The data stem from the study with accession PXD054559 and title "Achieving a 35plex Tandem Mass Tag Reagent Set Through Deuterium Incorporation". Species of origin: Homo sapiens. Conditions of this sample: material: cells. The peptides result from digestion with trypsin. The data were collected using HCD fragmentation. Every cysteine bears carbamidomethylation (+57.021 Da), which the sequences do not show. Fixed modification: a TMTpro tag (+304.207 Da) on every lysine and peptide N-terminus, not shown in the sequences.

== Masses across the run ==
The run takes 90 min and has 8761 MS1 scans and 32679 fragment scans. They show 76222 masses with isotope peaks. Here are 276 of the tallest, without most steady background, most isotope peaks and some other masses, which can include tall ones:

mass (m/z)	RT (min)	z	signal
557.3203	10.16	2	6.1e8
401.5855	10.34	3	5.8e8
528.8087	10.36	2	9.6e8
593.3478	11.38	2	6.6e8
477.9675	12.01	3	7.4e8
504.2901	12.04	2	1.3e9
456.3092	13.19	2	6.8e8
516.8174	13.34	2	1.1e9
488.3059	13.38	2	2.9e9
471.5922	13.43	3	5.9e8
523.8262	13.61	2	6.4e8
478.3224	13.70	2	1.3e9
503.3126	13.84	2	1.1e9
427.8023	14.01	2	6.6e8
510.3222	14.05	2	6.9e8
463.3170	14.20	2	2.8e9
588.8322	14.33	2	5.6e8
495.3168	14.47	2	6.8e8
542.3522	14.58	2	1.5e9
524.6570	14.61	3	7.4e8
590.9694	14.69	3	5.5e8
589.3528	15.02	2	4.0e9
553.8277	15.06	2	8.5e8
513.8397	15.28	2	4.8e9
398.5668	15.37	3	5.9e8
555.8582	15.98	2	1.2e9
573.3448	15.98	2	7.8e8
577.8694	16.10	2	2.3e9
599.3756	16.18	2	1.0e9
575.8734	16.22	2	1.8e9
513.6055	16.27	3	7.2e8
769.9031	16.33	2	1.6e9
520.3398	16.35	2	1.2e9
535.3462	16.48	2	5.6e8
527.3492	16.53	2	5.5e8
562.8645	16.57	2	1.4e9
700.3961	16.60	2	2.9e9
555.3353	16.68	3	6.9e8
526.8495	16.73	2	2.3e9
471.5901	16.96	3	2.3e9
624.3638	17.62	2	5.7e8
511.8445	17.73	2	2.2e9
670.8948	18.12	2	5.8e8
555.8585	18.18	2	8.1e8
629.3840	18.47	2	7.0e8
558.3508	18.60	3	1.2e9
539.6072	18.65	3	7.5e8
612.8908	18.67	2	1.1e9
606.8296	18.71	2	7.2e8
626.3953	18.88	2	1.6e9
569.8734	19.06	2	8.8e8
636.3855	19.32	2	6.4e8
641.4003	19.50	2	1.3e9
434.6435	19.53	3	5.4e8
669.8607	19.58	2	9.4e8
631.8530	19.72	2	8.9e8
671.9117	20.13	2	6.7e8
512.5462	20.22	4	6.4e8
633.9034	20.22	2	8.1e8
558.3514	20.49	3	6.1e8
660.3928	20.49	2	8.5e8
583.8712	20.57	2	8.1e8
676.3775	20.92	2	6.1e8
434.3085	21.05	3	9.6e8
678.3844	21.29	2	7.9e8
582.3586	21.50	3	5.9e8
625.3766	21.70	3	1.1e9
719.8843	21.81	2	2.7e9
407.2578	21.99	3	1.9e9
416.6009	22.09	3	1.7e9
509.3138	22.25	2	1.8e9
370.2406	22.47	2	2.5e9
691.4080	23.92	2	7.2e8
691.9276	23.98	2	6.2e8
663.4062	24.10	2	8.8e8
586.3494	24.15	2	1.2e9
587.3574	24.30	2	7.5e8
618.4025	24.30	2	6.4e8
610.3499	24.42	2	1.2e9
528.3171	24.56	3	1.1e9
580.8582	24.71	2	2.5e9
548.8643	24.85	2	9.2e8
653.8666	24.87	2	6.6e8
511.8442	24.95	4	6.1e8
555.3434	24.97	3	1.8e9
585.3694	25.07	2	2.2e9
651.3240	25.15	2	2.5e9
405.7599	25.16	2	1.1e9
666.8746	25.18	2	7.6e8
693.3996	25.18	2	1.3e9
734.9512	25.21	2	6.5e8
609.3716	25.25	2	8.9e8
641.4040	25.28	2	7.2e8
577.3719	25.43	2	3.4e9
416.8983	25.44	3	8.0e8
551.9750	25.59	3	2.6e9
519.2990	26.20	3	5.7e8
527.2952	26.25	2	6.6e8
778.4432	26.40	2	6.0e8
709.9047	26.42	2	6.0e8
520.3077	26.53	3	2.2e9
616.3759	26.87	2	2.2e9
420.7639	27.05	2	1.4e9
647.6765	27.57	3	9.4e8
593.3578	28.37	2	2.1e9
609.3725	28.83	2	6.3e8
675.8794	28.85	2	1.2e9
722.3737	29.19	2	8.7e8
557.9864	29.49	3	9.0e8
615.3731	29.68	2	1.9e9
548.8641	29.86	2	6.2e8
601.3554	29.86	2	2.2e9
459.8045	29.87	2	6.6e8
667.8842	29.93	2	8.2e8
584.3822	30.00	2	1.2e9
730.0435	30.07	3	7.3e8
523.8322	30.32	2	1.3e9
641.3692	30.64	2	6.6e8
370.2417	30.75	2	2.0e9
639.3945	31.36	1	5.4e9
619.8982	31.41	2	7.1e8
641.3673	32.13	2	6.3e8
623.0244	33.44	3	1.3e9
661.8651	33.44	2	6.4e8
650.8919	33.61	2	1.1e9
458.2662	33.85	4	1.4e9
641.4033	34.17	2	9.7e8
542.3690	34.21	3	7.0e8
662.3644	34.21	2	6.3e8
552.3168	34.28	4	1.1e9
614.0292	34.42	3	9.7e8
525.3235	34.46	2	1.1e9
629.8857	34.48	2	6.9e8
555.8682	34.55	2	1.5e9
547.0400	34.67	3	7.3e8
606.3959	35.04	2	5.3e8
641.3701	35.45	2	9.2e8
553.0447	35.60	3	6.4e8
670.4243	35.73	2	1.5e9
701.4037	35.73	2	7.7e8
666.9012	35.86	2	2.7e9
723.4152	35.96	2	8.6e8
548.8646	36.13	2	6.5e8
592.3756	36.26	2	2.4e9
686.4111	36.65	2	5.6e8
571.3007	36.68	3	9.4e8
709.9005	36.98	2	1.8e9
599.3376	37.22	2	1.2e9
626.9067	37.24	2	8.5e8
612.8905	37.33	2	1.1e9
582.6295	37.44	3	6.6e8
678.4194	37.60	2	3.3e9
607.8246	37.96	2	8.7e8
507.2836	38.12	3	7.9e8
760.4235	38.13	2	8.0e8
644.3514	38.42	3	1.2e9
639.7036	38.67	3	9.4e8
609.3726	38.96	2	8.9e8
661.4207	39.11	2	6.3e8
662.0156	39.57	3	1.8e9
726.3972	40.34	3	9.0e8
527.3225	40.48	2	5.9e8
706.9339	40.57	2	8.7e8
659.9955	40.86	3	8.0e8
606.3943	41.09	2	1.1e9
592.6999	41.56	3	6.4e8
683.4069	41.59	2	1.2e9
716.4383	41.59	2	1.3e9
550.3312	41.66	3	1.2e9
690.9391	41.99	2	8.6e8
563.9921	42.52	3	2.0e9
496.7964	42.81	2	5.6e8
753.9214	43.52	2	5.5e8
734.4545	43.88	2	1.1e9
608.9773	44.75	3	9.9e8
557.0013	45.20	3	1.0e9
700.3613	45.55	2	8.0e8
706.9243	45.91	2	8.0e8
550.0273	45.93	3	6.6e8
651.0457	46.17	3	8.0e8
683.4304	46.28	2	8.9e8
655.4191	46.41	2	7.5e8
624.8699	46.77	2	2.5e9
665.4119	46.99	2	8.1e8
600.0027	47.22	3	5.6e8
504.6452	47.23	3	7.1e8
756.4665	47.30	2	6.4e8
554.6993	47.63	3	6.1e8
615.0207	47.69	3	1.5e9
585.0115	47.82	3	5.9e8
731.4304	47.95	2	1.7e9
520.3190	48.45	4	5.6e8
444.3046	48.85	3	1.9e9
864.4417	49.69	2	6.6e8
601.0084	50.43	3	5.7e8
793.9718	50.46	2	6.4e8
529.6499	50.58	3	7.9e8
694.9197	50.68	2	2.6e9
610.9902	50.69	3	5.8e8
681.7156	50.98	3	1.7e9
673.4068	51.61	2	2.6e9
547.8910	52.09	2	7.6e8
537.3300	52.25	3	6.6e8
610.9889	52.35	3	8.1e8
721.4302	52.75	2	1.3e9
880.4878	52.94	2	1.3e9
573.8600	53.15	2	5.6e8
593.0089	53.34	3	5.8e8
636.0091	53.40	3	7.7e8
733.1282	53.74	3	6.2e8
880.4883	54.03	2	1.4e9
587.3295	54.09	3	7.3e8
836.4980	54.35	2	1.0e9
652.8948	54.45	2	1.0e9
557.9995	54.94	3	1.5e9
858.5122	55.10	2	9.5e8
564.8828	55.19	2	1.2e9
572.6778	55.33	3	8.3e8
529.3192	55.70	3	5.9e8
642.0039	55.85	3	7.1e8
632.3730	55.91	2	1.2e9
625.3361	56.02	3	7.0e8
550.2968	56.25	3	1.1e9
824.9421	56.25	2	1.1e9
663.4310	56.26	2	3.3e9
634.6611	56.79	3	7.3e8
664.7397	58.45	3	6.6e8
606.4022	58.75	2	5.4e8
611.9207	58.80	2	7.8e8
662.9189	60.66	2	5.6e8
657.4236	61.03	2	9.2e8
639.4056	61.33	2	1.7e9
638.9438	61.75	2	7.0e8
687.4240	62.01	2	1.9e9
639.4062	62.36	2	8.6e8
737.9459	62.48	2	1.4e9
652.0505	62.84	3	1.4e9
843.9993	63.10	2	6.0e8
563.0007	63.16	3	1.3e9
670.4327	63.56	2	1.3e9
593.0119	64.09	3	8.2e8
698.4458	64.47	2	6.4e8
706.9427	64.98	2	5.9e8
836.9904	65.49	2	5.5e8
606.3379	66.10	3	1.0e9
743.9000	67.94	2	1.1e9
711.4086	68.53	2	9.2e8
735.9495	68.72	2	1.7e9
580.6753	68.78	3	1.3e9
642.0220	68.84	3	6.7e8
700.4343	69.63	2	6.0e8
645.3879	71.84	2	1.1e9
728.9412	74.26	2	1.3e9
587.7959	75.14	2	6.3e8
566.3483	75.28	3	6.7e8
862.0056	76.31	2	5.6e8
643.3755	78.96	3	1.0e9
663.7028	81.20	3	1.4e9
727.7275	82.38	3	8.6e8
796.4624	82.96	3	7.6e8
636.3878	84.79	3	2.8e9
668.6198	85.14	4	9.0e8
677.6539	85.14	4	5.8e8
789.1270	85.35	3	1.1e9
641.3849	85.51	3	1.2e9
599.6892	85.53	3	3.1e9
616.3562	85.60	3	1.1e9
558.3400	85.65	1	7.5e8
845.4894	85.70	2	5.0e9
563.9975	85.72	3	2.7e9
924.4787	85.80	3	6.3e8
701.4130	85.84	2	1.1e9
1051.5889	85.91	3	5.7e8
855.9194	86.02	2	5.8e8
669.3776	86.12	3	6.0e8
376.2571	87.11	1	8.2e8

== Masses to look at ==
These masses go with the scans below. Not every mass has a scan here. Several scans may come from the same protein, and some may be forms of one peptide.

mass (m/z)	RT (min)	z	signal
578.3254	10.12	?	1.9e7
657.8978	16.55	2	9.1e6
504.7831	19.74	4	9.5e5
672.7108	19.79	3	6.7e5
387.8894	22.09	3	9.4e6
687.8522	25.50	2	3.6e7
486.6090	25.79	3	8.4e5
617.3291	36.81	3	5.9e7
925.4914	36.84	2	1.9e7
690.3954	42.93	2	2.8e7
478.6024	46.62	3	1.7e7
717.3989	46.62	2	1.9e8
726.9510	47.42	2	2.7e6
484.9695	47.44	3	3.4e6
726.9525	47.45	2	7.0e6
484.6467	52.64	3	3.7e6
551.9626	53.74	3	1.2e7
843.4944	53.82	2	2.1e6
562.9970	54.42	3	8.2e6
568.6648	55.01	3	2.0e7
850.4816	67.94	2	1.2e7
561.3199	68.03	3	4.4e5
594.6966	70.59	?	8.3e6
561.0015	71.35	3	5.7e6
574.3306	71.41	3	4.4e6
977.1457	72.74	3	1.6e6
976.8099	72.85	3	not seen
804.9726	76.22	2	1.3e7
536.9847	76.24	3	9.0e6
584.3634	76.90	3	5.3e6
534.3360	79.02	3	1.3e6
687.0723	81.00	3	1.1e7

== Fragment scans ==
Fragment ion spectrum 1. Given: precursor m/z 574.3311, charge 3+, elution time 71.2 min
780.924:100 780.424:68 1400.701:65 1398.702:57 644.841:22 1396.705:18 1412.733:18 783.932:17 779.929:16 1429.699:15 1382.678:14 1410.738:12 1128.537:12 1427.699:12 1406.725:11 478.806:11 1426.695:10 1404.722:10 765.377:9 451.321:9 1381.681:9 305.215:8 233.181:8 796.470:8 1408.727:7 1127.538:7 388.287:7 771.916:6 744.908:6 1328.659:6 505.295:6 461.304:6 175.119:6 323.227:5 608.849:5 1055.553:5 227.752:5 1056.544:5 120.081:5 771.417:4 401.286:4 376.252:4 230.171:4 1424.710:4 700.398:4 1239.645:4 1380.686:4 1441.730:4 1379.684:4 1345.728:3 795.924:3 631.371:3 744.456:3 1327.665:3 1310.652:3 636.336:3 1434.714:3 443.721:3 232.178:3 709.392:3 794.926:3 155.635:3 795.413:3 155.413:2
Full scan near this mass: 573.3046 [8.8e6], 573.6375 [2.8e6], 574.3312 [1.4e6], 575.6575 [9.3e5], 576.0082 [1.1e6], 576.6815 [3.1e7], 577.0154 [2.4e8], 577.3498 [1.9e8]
Annotated peaks: no assignments
Rank 1: unidentified

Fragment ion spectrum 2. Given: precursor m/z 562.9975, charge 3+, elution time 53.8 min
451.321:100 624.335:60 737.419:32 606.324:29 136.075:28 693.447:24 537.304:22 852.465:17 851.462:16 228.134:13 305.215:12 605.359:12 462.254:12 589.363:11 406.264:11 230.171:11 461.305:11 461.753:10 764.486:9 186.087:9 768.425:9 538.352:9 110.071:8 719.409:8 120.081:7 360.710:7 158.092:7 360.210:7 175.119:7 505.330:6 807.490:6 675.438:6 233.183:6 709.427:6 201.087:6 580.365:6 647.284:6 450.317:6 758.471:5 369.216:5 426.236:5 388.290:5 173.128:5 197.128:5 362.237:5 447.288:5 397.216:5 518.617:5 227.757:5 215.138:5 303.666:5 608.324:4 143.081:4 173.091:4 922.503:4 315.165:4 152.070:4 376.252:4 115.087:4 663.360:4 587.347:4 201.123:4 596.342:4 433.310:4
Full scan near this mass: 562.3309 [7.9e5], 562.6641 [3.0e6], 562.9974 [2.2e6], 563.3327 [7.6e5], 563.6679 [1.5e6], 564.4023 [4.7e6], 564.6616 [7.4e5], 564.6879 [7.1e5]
Annotated peaks: 115.087 int(AA-CO), 143.081 int(AA), 158.092 int(NA-CO), 173.091 int(AE-CO), 173.128 int(SI-CO), 186.087 int(NA), 201.087 int(AE), 201.123 int(SI), 228.134 int(IN), 305.215 cleaved tag, 315.165 int(SIN), 406.264 b1, 433.310 y1-H2O, 451.321 y1, 537.304 b2, 596.342 a3, 606.324 b3-H2O, 624.335 b3, 675.438 y3-H2O, 693.447 y3, 709.427 a4, 719.409 b4-H2O, 737.419 b4, 764.486 y4, 851.462 b5, 852.465 b5 M+1, 922.503 b6
Rank 1: TMSINAAELK with an M+1 precursor
Estimated probability: 0.99

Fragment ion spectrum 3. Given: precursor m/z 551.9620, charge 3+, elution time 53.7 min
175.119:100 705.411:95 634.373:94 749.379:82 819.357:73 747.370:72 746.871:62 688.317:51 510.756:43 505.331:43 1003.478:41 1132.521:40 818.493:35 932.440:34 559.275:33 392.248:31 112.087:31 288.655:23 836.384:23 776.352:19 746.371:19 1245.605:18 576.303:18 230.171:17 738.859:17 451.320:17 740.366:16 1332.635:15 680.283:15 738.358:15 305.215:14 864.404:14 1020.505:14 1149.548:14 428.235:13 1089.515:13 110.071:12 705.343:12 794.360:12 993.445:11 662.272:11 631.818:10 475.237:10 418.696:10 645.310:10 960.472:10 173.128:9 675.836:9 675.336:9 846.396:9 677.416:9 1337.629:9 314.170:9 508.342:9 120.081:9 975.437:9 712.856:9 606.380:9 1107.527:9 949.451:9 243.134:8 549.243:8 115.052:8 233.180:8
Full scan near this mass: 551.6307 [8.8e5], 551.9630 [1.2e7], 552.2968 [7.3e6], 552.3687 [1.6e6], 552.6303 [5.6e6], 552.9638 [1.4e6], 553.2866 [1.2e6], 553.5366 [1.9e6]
Annotated peaks: 112.087 R-NH3 immonium, 175.119 y1, 243.134 int(IE), 288.655 y4(2+), 305.215 cleaved tag, 314.170 int(IEA), 392.248 b1, 418.696 y6(2+), 428.235 y3-NH3, 475.237 y7(2+), 505.331 b2, 510.756 y8(2+), 559.275 y4-NH3, 576.303 y4, 606.380 a3, 631.818 y10(2+), 634.373 b3, 677.416 a4, 688.317 y5-NH3, 705.343 y5, 705.411 b4, 818.493 b5, 819.357 y6-NH3, 836.384 y6, 932.440 y7-NH3, 1003.478 y8-NH3, 1020.505 y8, 1132.521 y9-NH3, 1149.548 y9, 1245.605 y10-NH3
Rank 1: SIEALMEMNRR
Estimated probability: 0.99

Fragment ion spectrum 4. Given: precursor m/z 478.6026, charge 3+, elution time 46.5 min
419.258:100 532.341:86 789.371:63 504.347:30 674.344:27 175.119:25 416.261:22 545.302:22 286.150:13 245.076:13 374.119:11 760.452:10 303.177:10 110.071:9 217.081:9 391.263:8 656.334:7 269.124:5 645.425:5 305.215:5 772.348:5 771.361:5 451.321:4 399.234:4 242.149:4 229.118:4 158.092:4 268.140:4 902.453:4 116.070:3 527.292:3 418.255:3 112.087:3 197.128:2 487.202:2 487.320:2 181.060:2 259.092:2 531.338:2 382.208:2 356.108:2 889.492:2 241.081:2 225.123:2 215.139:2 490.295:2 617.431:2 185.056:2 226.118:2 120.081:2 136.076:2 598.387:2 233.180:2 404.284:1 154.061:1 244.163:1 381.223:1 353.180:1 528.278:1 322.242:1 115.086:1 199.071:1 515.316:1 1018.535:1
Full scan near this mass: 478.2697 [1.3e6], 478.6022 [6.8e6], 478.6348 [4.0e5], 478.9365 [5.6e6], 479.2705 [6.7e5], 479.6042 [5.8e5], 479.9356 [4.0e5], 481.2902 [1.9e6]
Annotated peaks: 112.087 R-NH3 immonium, 158.092 y1-NH3, 175.119 y1, 217.081 int(DE-CO), 229.118 int(LD), 241.081 int(EE-H2O), 242.149 int(LQ), 245.076 int(DE), 259.092 int(EE), 286.150 y2-NH3, 303.177 y2, 305.215 cleaved tag, 356.108 int(DEE-H2O), 374.119 int(DEE), 391.263 a1, 399.234 y3-NH3, 416.261 y3, 419.258 b1, 487.202 int(LDEE), 504.347 a2, 515.316 b2-NH3, 527.292 y4-H2O, 528.278 y4-NH3, 532.341 b2, 545.302 y4, 617.431 a3, 645.425 b3, 656.334 y5-H2O, 674.344 y5, 760.452 b4, 771.361 y6-H2O, 772.348 y6-NH3, 789.371 y6, 889.492 b5, 902.453 y7, 1018.535 b6
Rank 1: NLLDEELQR
Estimated probability: 0.99

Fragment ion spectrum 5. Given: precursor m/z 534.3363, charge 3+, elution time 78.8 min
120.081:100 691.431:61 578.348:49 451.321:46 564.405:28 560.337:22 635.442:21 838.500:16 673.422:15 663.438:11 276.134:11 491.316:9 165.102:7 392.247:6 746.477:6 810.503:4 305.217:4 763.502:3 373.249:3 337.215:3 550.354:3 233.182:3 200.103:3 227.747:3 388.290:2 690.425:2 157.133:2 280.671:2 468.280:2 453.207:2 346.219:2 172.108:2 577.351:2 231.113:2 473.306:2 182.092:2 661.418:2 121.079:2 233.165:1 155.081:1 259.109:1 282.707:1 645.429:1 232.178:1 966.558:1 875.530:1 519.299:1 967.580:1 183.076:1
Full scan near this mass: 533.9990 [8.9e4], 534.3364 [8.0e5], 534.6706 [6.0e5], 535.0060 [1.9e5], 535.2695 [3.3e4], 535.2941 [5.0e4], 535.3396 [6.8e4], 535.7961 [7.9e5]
Annotated peaks: 120.081 F immonium, 172.108 int(QA-CO), 200.103 int(QA), 276.134 int(FQ), 282.707 y2(2+), 305.217 cleaved tag, 392.247 b1, 451.321 y1, 473.306 b2-H2O, 491.316 b2, 550.354 a3, 560.337 b3-H2O, 564.405 y2, 578.348 b3, 635.442 y3, 663.438 a4, 673.422 b4-H2O, 691.431 b4, 746.477 y4-NH3, 763.502 y4, 810.503 a5, 838.500 b5, 966.558 b6
Rank 1: SVSLFQALK
Estimated probability: 0.99

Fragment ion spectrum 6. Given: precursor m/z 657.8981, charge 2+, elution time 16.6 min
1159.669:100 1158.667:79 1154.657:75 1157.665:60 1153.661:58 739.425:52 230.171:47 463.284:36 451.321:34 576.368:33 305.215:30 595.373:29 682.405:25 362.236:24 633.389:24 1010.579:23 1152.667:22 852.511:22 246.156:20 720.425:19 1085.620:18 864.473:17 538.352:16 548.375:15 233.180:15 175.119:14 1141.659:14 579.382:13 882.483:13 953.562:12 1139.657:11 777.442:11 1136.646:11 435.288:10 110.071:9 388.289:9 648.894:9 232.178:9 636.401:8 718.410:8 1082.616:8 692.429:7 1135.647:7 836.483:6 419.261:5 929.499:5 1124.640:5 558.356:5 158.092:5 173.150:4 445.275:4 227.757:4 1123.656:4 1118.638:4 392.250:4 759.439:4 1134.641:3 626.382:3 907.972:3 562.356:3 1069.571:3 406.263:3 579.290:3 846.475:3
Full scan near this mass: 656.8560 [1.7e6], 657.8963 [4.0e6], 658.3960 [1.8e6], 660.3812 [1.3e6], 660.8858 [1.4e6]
Annotated peaks: 305.215 cleaved tag, 362.236 b1, 435.288 a2, 445.275 b2-H2O, 451.321 y1, 463.284 b2, 538.352 y2, 548.375 a3, 558.356 b3-H2O, 576.368 b3, 595.373 y3, 633.389 b4, 648.894 p-H2O(2+), 682.405 y4, 692.429 a5, 720.425 b5, 739.425 y5, 759.439 b6-H2O, 777.442 b6, 836.483 a7, 852.511 y6, 864.473 b7, 953.562 y7
Rank 1: GTLGSGSK
Estimated probability: 0.99

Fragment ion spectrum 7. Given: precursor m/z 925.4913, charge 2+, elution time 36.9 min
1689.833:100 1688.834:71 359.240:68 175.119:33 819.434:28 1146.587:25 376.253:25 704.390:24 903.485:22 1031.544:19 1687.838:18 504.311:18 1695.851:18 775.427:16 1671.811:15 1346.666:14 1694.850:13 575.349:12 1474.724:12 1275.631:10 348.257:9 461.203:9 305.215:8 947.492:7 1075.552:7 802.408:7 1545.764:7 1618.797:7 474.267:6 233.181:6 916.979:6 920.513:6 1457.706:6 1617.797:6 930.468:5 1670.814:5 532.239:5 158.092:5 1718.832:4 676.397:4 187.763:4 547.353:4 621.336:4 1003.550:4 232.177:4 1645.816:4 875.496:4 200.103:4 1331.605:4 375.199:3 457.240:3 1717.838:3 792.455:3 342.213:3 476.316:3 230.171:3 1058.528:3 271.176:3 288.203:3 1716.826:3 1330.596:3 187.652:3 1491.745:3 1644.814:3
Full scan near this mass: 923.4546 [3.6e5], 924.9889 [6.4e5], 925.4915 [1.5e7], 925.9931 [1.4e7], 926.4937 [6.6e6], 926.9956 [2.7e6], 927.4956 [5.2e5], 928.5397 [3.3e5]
Annotated peaks: 158.092 y1-NH3, 175.119 y1, 200.103 int(QA), 271.176 y2-NH3, 288.203 y2, 305.215 cleaved tag, 342.213 y3-NH3, 348.257 a1, 359.240 y3, 376.253 b1, 457.240 y4-NH3, 461.203 int(PTFD), 474.267 y4, 476.316 a2, 504.311 b2, 532.239 int(PTFDA), 547.353 a3, 575.349 b3, 621.336 y5, 676.397 a4, 704.390 b4, 775.427 b5, 802.408 y7-NH3, 819.434 y7, 875.496 a6, 903.485 b6, 916.979 p-NH3(2+), 930.468 y8-NH3, 947.492 y8, 1003.550 a7, 1031.544 b7, 1058.528 y9-NH3, 1075.552 y9, 1146.587 y10, 1275.631 y11, 1346.666 y12, 1457.706 y13-NH3, 1474.724 y13, 1491.745 b11, 1545.764 b12-NH3
Rank 1: AQAEAQQPTFDALR
Estimated probability: 0.99

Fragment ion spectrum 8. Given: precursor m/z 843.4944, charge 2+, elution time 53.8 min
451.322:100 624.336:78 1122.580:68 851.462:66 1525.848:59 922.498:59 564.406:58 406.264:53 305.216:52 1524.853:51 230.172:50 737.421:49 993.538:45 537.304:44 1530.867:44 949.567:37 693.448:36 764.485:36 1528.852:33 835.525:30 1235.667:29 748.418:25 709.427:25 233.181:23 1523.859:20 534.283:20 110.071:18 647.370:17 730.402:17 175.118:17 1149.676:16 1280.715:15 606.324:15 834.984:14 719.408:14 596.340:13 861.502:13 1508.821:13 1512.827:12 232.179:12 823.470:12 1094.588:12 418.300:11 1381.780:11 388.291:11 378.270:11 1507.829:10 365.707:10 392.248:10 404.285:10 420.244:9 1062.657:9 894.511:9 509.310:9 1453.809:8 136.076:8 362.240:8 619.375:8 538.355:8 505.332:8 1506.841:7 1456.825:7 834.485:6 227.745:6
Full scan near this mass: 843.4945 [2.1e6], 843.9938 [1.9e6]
Annotated peaks: 305.216 cleaved tag, 378.270 a1, 406.264 b1, 451.322 y1, 509.310 a2, 537.304 b2, 564.406 y2, 596.340 a3, 606.324 b3-H2O, 624.336 b3, 693.448 y3, 709.427 a4, 719.408 b4-H2O, 737.421 b4, 764.485 y4, 823.470 a5, 834.485 p-H2O(2+), 834.984 p-NH3(2+), 835.525 y5, 851.462 b5, 894.511 a6, 922.498 b6, 949.567 y6, 993.538 b7, 1062.657 y7, 1094.588 a8, 1122.580 b8, 1149.676 y8, 1235.667 b9, 1280.715 y9
Rank 1: TMSINAAELK
Estimated probability: 0.99

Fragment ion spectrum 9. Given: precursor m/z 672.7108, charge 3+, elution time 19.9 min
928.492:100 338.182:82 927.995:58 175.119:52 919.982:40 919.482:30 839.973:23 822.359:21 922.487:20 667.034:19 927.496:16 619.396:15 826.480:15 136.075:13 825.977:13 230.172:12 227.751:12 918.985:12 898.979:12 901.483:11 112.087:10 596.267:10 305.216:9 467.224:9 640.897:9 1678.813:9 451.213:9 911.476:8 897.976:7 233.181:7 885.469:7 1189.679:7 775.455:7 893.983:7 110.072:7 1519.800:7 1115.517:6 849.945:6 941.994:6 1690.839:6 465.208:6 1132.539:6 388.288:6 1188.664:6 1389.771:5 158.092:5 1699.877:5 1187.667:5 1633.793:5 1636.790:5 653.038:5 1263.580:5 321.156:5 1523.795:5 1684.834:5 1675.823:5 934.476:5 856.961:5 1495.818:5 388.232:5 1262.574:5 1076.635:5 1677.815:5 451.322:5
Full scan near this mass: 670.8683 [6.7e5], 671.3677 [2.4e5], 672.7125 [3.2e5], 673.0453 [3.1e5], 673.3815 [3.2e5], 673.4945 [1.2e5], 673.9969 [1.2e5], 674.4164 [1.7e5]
Annotated peaks: 112.087 R-NH3 immonium, 136.075 Y immonium, 158.092 y1-NH3, 175.119 y1, 305.216 cleaved tag, 321.156 y2-NH3, 338.182 y2, 467.224 y3, 596.267 y4, 667.034 p-NH3(3+), 775.455 b8(2+), 822.359 y6, 839.973 b9(2+), 1115.517 y9-NH3, 1132.539 y9, 1262.574 y10-NH3, 1263.580 y10-NH3 M+1
Rank 1: KFPGRPEEEYR
Estimated probability: 0.99

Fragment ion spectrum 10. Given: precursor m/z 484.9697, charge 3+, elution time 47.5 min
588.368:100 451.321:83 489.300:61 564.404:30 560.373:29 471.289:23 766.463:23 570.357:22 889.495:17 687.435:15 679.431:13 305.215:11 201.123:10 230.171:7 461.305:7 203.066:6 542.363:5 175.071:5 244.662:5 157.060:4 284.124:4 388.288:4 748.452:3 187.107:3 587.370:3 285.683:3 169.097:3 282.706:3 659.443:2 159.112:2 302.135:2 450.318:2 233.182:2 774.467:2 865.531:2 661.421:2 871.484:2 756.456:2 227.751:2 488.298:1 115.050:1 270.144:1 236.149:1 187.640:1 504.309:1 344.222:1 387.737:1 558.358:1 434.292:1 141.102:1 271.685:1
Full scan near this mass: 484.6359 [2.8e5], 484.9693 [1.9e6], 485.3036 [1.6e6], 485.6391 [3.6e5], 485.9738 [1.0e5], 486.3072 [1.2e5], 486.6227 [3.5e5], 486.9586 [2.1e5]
Annotated peaks: 159.112 int(SV-CO), 169.097 int(SV-H2O), 175.071 int(SD-CO), 187.107 int(SV), 203.066 int(SD), 282.706 y2(2+), 284.124 int(VSD-H2O), 302.135 int(VSD), 305.215 cleaved tag, 434.292 y1-NH3, 451.321 y1, 461.305 a2, 471.289 b2-H2O, 489.300 b2, 560.373 a3, 564.404 y2, 570.357 b3-H2O, 588.368 b3, 659.443 a4, 661.421 y3-H2O, 679.431 y3, 687.435 b4, 748.452 y4-H2O, 756.456 b5-H2O, 766.463 y4, 774.467 b5, 865.531 y5, 871.484 b6-H2O, 889.495 b6
Rank 1: PSVVSDLK
Estimated probability: 0.99

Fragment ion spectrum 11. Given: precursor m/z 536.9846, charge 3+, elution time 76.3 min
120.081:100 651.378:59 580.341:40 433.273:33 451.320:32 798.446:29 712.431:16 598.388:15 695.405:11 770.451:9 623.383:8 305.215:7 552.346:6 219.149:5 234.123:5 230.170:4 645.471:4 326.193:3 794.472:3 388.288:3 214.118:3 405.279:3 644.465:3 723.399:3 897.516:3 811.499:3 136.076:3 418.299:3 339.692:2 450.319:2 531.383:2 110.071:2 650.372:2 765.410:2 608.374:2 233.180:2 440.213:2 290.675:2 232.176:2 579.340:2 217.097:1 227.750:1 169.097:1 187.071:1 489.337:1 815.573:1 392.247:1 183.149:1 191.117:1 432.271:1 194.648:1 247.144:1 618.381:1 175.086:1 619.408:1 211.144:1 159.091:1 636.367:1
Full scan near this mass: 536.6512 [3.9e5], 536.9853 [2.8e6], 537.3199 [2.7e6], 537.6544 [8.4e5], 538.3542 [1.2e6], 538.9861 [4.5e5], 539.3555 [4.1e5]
Annotated peaks: 120.081 F immonium, 214.118 int(VN), 219.149 int(FV-CO), 247.144 int(FV), 305.215 cleaved tag, 405.279 a1, 433.273 b1, 451.320 y1, 552.346 a2, 580.341 b2, 598.388 y2, 623.383 a3, 651.378 b3, 695.405 y3-NH3, 712.431 y3, 770.451 a4, 794.472 y4-NH3, 798.446 b4, 811.499 y4, 897.516 b5
Rank 1: QFAFVNFK
Estimated probability: 0.99

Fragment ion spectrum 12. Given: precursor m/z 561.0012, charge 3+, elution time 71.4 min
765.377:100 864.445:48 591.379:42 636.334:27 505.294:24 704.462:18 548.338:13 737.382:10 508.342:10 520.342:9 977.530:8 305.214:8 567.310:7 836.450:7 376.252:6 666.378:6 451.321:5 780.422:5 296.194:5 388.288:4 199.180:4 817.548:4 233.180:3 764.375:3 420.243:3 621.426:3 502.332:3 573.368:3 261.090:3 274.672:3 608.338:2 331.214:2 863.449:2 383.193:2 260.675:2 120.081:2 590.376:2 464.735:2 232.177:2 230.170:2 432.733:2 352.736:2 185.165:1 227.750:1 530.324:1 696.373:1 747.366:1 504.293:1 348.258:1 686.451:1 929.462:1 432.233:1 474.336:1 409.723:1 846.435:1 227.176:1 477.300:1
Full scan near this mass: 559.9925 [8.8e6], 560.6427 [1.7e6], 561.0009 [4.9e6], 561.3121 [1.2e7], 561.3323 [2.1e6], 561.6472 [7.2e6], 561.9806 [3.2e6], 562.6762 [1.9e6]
Annotated peaks: 199.180 int(LL-CO), 227.176 int(LL), 260.675 y2(2+), 261.090 int(EM), 296.194 y3(2+), 305.214 cleaved tag, 348.258 a1, 352.736 y4(2+), 376.252 b1, 451.321 y1, 477.300 a2, 502.332 y2-H2O, 505.294 b2, 520.342 y2, 573.368 y3-H2O, 591.379 y3, 608.338 a3, 636.334 b3, 686.451 y4-H2O, 704.462 y4, 737.382 a4, 747.366 b4-H2O, 765.377 b4, 817.548 y5, 836.450 a5, 846.435 b5-H2O, 864.445 b5, 977.530 b6
Rank 1: AEMEVLLAS[Dehydrated]K
Estimated probability: 0.90

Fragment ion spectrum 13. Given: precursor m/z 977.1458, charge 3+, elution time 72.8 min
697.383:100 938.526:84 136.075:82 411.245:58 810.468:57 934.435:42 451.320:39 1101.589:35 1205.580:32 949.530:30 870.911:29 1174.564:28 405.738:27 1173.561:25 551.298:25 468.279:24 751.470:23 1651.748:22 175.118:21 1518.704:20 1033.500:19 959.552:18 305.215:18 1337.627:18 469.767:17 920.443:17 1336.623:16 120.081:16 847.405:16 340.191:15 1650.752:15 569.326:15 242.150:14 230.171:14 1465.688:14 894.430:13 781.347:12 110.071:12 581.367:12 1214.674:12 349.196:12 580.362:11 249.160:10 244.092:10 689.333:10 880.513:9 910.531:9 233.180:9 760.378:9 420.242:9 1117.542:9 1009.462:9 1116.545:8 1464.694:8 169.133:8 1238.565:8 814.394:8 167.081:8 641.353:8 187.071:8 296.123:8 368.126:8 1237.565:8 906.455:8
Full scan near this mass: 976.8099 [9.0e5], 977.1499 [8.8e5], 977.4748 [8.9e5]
Annotated peaks: 110.071 H immonium, 136.075 Y immonium, 175.118 y1, 187.071 int(GE), 242.150 int(QL), 244.092 int(GEG), 305.215 cleaved tag, 368.126 int(YGM[Oxidation]), 411.245 y3, 468.279 b1, 569.326 b2, 689.333 y5, 697.383 b3, 760.378 y6, 810.468 b4, 847.405 y7, 910.531 a5, 934.435 y8, 938.526 b5, 1033.500 y9, 1101.589 b6, 1116.545 y10-CH4SO, 1117.542 y10-CH4SO M+1, 1173.561 y11-CH4SO, 1174.564 y11-CH4SO M+1, 1214.674 b7, 1237.565 y11, 1238.565 y11 M+1, 1336.623 y12-CH4SO, 1337.627 y12-CH4SO M+1, 1464.694 y14-CH4SO, 1465.688 y14-CH4SO M+1, 1650.752 y16-CH4SO, 1651.748 y16-CH4SO M+1
Rank 1: YTQLQYIGEGAYGM[Oxidation]VSSAYDHVR with an M+1 precursor
Estimated probability: 0.99

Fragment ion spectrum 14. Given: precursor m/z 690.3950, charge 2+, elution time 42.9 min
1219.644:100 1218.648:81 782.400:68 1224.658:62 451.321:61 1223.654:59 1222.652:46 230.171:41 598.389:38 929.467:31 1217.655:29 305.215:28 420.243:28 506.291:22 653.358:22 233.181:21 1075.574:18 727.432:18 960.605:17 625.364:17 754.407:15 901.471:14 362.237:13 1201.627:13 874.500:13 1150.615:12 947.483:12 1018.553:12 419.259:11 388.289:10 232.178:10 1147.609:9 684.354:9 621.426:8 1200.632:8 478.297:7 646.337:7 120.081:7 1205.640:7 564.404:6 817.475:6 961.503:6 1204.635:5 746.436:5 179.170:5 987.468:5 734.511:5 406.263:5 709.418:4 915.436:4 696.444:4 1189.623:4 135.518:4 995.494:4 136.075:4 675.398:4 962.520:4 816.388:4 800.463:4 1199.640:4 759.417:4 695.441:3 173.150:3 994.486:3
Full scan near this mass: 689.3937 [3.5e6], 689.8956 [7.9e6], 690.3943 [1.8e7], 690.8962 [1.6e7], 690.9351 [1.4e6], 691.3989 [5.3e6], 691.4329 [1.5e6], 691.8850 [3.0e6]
Annotated peaks: 120.081 F immonium, 305.215 cleaved tag, 362.237 b1, 419.259 b2, 451.321 y1, 478.297 a3, 506.291 b3, 598.389 y2, 625.364 a4, 653.358 b4, 709.418 y3-H2O, 727.432 y3, 754.407 a5, 782.400 b5, 874.500 y4, 901.471 a6, 929.467 b6, 1018.553 y6
Rank 1: GGSFEFK
Estimated probability: 0.99

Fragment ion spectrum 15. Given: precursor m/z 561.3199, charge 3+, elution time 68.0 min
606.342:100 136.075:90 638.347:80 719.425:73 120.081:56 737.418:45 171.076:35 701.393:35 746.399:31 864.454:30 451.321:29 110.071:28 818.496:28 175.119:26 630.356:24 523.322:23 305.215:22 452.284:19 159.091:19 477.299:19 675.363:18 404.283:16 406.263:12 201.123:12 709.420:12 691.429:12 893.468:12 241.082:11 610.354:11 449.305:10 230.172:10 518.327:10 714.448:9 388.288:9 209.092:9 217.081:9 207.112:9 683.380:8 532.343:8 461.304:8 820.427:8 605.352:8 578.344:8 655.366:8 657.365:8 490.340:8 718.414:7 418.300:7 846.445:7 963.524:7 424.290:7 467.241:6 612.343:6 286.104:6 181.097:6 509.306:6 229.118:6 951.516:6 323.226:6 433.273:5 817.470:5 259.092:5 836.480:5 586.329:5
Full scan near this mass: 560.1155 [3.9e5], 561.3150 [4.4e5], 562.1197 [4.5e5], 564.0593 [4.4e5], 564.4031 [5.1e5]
Annotated peaks: 136.075 Y immonium, 171.076 int(T[Dehydrated]S), 175.119 y1, 201.123 int(SL), 305.215 cleaved tag, 406.263 b1, 449.305 a2, 477.299 b2, 578.344 a3, 606.342 b3, 612.343 y6-H2O, 630.356 y6, 683.380 y7-H2O, 691.429 a4, 701.393 y7, 719.425 b4, 818.496 b5, 846.445 y8-H2O, 864.454 y8, 963.524 y9
Rank 1: TAEIVYAATT[Dehydrated]SLR
Estimated probability: 0.35
Close rivals: TAEIVYAAT[Dehydrated]TSLR - 0.30; TAEIVYAATTS[Dehydrated]LR - 0.20

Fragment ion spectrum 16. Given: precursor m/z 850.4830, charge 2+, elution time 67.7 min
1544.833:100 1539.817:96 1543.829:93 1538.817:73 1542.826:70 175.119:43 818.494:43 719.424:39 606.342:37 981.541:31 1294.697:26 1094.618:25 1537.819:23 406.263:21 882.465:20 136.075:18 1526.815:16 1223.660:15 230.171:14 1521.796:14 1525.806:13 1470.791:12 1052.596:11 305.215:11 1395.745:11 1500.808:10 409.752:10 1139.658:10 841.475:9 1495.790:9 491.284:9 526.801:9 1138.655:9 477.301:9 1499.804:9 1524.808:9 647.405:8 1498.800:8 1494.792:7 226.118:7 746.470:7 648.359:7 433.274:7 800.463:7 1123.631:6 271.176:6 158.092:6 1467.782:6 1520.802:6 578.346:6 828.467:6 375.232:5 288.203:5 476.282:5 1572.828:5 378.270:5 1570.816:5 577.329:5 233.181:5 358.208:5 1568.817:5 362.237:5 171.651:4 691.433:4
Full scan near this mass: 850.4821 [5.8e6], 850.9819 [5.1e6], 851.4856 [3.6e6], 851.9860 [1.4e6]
Annotated peaks: 136.075 Y immonium, 158.092 y1-NH3, 175.119 y1, 271.176 y2-NH3, 288.203 y2, 305.215 cleaved tag, 358.208 y3-NH3, 375.232 y3, 378.270 a1, 406.263 b1, 476.282 y4, 477.301 b2, 577.329 y5, 578.346 a3, 606.342 b3, 691.433 a4, 719.424 b4, 818.494 b5, 841.475 p-H2O(2+), 882.465 y8, 1052.596 b7, 1094.618 y10, 1123.631 b8, 1223.660 y11, 1294.697 y12
Rank 1: TAEIVYAATTSLR
Estimated probability: 0.99

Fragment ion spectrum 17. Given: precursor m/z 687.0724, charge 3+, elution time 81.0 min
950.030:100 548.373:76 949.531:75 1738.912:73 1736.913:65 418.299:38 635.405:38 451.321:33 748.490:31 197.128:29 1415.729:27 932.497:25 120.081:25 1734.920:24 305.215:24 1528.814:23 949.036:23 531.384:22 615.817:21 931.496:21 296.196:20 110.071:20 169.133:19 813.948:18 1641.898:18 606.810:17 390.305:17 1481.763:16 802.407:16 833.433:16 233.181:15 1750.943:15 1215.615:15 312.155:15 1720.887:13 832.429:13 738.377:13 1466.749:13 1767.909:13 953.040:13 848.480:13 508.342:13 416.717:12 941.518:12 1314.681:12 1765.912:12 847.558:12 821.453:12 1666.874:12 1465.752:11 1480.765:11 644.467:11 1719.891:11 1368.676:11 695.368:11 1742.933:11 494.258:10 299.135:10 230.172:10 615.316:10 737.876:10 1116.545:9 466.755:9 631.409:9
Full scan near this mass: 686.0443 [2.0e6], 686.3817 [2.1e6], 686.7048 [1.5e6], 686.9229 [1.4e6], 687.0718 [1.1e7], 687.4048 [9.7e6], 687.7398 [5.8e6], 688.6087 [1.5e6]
Annotated peaks: 305.215 cleaved tag, 390.305 a1, 418.299 b1, 451.321 y1, 494.258 y5(2+), 531.384 b2, 644.467 b3, 821.453 y11(2+), 1116.545 y6, 1215.615 y7, 1314.681 y8, 1415.729 y9, 1528.814 y10, 1641.898 y11
Rank 1: IIITVVEEQEQK and a sodium ion in place of a proton (+21.982 Da), position not fixed by the fragments
Estimated probability: 0.90

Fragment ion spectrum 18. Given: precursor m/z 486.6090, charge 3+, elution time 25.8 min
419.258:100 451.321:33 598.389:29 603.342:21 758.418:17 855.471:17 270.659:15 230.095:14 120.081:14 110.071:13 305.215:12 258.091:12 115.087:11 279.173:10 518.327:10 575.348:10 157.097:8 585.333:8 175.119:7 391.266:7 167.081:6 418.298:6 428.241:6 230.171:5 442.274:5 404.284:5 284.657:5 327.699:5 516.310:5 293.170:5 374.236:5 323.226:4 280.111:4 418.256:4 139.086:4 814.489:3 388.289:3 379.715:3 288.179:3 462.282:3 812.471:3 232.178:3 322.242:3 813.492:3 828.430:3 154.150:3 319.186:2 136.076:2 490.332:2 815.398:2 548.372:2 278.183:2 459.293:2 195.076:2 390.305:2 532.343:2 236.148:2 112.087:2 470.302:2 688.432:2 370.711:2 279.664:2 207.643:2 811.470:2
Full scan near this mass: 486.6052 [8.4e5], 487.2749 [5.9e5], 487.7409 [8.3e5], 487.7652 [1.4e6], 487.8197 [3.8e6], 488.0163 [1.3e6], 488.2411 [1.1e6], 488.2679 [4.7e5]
Annotated peaks: 120.081 F immonium, 230.095 int(PC-CO), 258.091 int(PC), 305.215 cleaved tag, 379.715 y3(2+), 391.266 a1, 419.258 b1, 428.241 y4(2+), 451.321 y1, 516.310 b2, 575.348 a3, 585.333 b3-H2O, 598.389 y2, 603.342 b3, 758.418 y3, 855.471 y4
Rank 1: NPSPCFK
Estimated probability: 0.99

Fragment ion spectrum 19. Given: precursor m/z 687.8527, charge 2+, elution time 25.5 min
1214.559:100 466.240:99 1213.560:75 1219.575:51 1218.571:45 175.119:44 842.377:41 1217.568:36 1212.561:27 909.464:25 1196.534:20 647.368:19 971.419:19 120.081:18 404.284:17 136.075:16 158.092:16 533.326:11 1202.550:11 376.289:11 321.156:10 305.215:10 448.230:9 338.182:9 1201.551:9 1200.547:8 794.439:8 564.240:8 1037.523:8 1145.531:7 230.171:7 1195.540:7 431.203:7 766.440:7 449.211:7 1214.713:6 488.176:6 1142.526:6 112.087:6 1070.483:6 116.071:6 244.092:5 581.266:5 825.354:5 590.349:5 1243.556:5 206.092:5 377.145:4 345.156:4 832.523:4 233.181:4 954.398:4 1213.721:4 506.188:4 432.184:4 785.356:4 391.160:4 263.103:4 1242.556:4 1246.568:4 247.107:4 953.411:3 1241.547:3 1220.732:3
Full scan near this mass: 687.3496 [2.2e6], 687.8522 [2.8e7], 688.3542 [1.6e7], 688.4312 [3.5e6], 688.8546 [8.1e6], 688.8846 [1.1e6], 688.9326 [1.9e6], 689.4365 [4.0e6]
Annotated peaks: 112.087 R-NH3 immonium, 120.081 F immonium, 136.075 Y immonium, 158.092 y1-NH3, 175.119 y1, 244.092 int(DQ), 263.103 int(FD), 305.215 cleaved tag, 321.156 y2-NH3, 338.182 y2, 376.289 a1, 377.145 int(GGFD), 391.160 int(FDQ), 404.284 b1, 448.230 y3-H2O, 449.211 y3-NH3, 466.240 y3, 533.326 b2, 564.240 y4-NH3, 581.266 y4, 590.349 b3, 647.368 b4, 766.440 a5, 785.356 y6, 794.439 b5, 825.354 y7-NH3, 842.377 y7, 909.464 b6, 953.411 y8-H2O, 954.398 y8-NH3, 971.419 y8, 1037.523 b7
Rank 1: VEGGFDQYR
Estimated probability: 0.99

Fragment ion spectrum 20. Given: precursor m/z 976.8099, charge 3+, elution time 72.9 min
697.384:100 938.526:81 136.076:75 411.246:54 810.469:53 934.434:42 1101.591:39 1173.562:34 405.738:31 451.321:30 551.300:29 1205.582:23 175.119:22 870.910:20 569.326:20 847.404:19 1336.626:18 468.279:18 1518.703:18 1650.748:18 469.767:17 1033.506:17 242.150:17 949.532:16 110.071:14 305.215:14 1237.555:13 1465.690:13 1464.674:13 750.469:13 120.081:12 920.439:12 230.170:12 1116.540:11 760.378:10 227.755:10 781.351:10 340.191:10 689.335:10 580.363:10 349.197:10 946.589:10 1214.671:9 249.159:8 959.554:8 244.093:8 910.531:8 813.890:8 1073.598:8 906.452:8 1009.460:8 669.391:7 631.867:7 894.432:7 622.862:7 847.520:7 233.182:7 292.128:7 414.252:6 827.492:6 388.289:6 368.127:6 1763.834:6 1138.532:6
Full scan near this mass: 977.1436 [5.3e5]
Annotated peaks: 110.071 H immonium, 136.076 Y immonium, 175.119 y1, 242.150 int(QL), 244.093 int(GEG), 292.128 int(QY), 305.215 cleaved tag, 368.127 int(YGM[Oxidation]), 411.246 y3, 468.279 b1, 569.326 b2, 669.391 a3, 689.335 y5, 697.384 b3, 760.378 y6, 810.469 b4, 847.404 y7, 910.531 a5, 934.434 y8, 938.526 b5, 1033.506 y9, 1073.598 a6, 1101.591 b6, 1116.540 y10-CH4SO, 1173.562 y11-CH4SO, 1214.671 b7, 1237.555 y11, 1336.626 y12-CH4SO, 1650.748 y16-CH4SO, 1763.834 y17-CH4SO
Rank 1: YTQLQYIGEGAYGM[Oxidation]VSSAYDHVR
Estimated probability: 0.99

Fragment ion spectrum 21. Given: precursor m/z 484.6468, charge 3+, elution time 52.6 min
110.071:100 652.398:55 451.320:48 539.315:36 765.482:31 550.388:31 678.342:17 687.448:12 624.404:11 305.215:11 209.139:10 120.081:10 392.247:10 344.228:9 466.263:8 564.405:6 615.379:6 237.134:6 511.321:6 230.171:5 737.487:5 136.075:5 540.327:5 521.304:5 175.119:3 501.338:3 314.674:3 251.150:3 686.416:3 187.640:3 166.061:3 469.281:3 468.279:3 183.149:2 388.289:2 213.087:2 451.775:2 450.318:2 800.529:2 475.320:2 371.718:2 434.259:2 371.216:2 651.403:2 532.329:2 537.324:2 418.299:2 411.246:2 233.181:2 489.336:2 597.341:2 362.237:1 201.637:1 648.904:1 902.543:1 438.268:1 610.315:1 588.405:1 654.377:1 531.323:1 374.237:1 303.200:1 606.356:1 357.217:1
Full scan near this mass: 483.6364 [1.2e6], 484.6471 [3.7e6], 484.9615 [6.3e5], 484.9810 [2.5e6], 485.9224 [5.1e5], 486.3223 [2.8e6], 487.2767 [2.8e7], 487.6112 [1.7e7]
Annotated peaks: 110.071 H immonium, 120.081 F immonium, 209.139 int(HV-CO), 237.134 int(HV), 251.150 int(IH), 305.215 cleaved tag, 344.228 y3(2+), 392.247 b1, 451.320 y1, 451.775 b5(2+), 511.321 a2, 521.304 b2-H2O, 539.315 b2, 550.388 y2, 624.404 a3, 652.398 b3, 687.448 y3, 737.487 a4, 765.482 b4, 800.529 y4, 902.543 b5
Rank 1: SFLIHVK
Estimated probability: 0.99

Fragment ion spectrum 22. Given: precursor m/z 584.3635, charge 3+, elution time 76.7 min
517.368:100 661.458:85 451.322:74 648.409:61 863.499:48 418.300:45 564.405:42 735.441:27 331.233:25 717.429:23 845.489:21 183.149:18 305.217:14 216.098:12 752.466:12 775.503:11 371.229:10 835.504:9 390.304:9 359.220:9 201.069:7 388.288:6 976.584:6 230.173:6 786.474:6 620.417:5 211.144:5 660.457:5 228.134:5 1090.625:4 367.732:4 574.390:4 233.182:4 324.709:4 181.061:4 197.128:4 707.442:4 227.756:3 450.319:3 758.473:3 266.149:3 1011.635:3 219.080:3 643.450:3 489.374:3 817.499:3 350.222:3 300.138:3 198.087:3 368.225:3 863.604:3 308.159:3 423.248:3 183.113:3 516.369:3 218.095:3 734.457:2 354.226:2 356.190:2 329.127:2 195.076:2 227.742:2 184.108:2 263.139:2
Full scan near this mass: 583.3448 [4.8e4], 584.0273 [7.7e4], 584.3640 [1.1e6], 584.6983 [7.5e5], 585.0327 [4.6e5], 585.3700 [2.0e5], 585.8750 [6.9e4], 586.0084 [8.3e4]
Annotated peaks: 183.149 int(PL-CO), 198.087 int(SQ-H2O), 201.069 int(MS-H2O), 211.144 int(PL), 216.098 int(SQ), 219.080 int(MS), 228.134 int(LN), 305.217 cleaved tag, 331.233 y3(2+), 390.304 a1, 418.300 b1, 451.322 y1, 489.374 a2, 517.368 b2, 564.405 y2, 620.417 a3, 643.450 y3-H2O, 648.409 b3, 661.458 y3, 707.442 a4, 717.429 b4-H2O, 735.441 b4, 758.473 y4-NH3, 775.503 y4, 835.504 a5, 845.489 b5-H2O, 863.499 b5, 976.584 b6, 1090.625 b7
Rank 1: IVMSQLNPLK
Estimated probability: 0.99

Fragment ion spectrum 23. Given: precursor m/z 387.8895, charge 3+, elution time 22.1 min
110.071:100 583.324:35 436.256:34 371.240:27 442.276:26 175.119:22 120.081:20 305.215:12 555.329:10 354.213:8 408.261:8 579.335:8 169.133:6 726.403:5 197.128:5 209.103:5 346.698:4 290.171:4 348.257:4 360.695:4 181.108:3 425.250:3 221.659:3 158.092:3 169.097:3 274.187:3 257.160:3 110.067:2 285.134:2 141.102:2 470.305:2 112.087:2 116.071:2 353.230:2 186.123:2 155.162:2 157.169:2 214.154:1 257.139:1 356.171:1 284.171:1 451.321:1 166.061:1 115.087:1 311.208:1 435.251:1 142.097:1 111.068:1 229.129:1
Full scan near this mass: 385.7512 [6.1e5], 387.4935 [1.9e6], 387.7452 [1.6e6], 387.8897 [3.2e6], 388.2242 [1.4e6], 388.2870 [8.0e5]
Annotated peaks: 110.071 H immonium, 112.087 R-NH3 immonium, 120.081 F immonium, 141.102 int(AP-CO), 158.092 y1-NH3, 169.097 int(AP), 169.133 int(PV-CO), 175.119 y1, 181.108 int(HA-CO), 186.123 y3(2+), 197.128 int(PV), 209.103 int(HA), 257.139 int(FH-CO), 257.160 y2-NH3, 274.187 y2, 285.134 int(FH), 290.171 y5(2+), 305.215 cleaved tag, 353.230 y3-H2O, 354.213 y3-NH3, 356.171 int(FHA), 360.695 b3(2+), 371.240 y3, 408.261 a1, 425.250 y4-NH3, 436.256 b1, 442.276 y4, 555.329 a2, 579.335 y5, 583.324 b2, 726.403 y6
Rank 1: MFHAPVR
Estimated probability: 0.99

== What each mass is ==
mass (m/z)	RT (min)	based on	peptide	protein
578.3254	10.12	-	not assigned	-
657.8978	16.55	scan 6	GTLGSGSK	POLR3A
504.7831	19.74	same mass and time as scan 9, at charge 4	KFPGRPEEEYR	ABCF3
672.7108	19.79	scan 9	KFPGRPEEEYR	ABCF3
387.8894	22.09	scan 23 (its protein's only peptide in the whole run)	MFHAPVR	ADNP2 (rests on one peptide)
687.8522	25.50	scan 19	VEGGFDQYR	ABCF3
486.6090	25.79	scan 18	NPSPCFK	BIRC6
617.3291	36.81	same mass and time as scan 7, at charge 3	AQAEAQQPTFDALR	PLEC
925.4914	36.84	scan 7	AQAEAQQPTFDALR	PLEC
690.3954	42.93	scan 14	GGSFEFK	VIRMA
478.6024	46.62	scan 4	NLLDEELQR	PLEC
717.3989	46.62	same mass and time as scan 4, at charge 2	NLLDEELQR	PLEC
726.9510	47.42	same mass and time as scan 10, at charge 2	PSVVSDLK	POLR3A
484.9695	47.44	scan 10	PSVVSDLK	POLR3A
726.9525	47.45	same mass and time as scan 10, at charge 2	PSVVSDLK	POLR3A
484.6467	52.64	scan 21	SFLIHVK	BIRC6
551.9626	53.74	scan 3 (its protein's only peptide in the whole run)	SIEALMEMNRR	DLG3 (rests on one peptide)
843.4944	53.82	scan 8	TMSINAAELK	VIRMA
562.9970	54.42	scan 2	TMSINAAELK with an M+1 precursor	VIRMA
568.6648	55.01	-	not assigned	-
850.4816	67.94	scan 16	TAEIVYAATTSLR	BIRC6
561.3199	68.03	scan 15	TAEIVYAATT[Dehydrated]SLR (site uncertain)	BIRC6
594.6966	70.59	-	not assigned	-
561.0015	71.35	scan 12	AEMEVLLAS[Dehydrated]K	PLEC
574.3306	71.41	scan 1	not assigned	-
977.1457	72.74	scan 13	YTQLQYIGEGAYGM[Oxidation]VSSAYDHVR with an M+1 precursor	MAPK3
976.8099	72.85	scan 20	YTQLQYIGEGAYGM[Oxidation]VSSAYDHVR	MAPK3
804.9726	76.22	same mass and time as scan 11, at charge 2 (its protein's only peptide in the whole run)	QFAFVNFK	RBM7 (rests on one peptide)
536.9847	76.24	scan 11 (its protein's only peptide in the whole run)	QFAFVNFK	RBM7 (rests on one peptide)
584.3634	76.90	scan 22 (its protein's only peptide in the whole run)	IVMSQLNPLK	RRN3 (or a close relative) (rests on one peptide)
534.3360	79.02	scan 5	SVSLFQALK	PLEC
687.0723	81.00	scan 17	IIITVVEEQEQK, carrying a sodium ion in place of a proton (+21.982 Da) at an undetermined site	PLEC

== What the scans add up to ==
- Scans 2, 8 and 14: 2 peptides of Protein virilizer homolog (VIRMA, Q69YN4). These scans cover residues 1023-1029 and 1430-1439 of its 1812 residues.
- Scans 4, 5, 7, 12 and 17: 5 peptides of Plectin (PLEC, Q15149). These scans cover residues 1274-1287, 1899-1908, 2340-2348, 3095-3106 and 3250-3258 of its 4684 residues.
- Scans 6 and 10: 2 peptides of DNA-directed RNA polymerase III subunit RPC1 (POLR3A, O14802). These scans cover residues 264-271 and 653-660 of its 1390 residues.
- Scans 9 and 19: 2 peptides of ATP-binding cassette sub-family F member 3 (ABCF3, Q9NUQ8). These scans cover residues 581-591 and 688-696 of its 709 residues.
- Scans 15, 16, 18 and 21: 3 peptides of Dual E2 ubiquitin-conjugating enzyme/E3 ubiquitin-protein ligase BIRC6 (BIRC6, Q9NR09). These scans cover residues 1219-1225, 4484-4496 and 4746-4752 of its 4857 residues.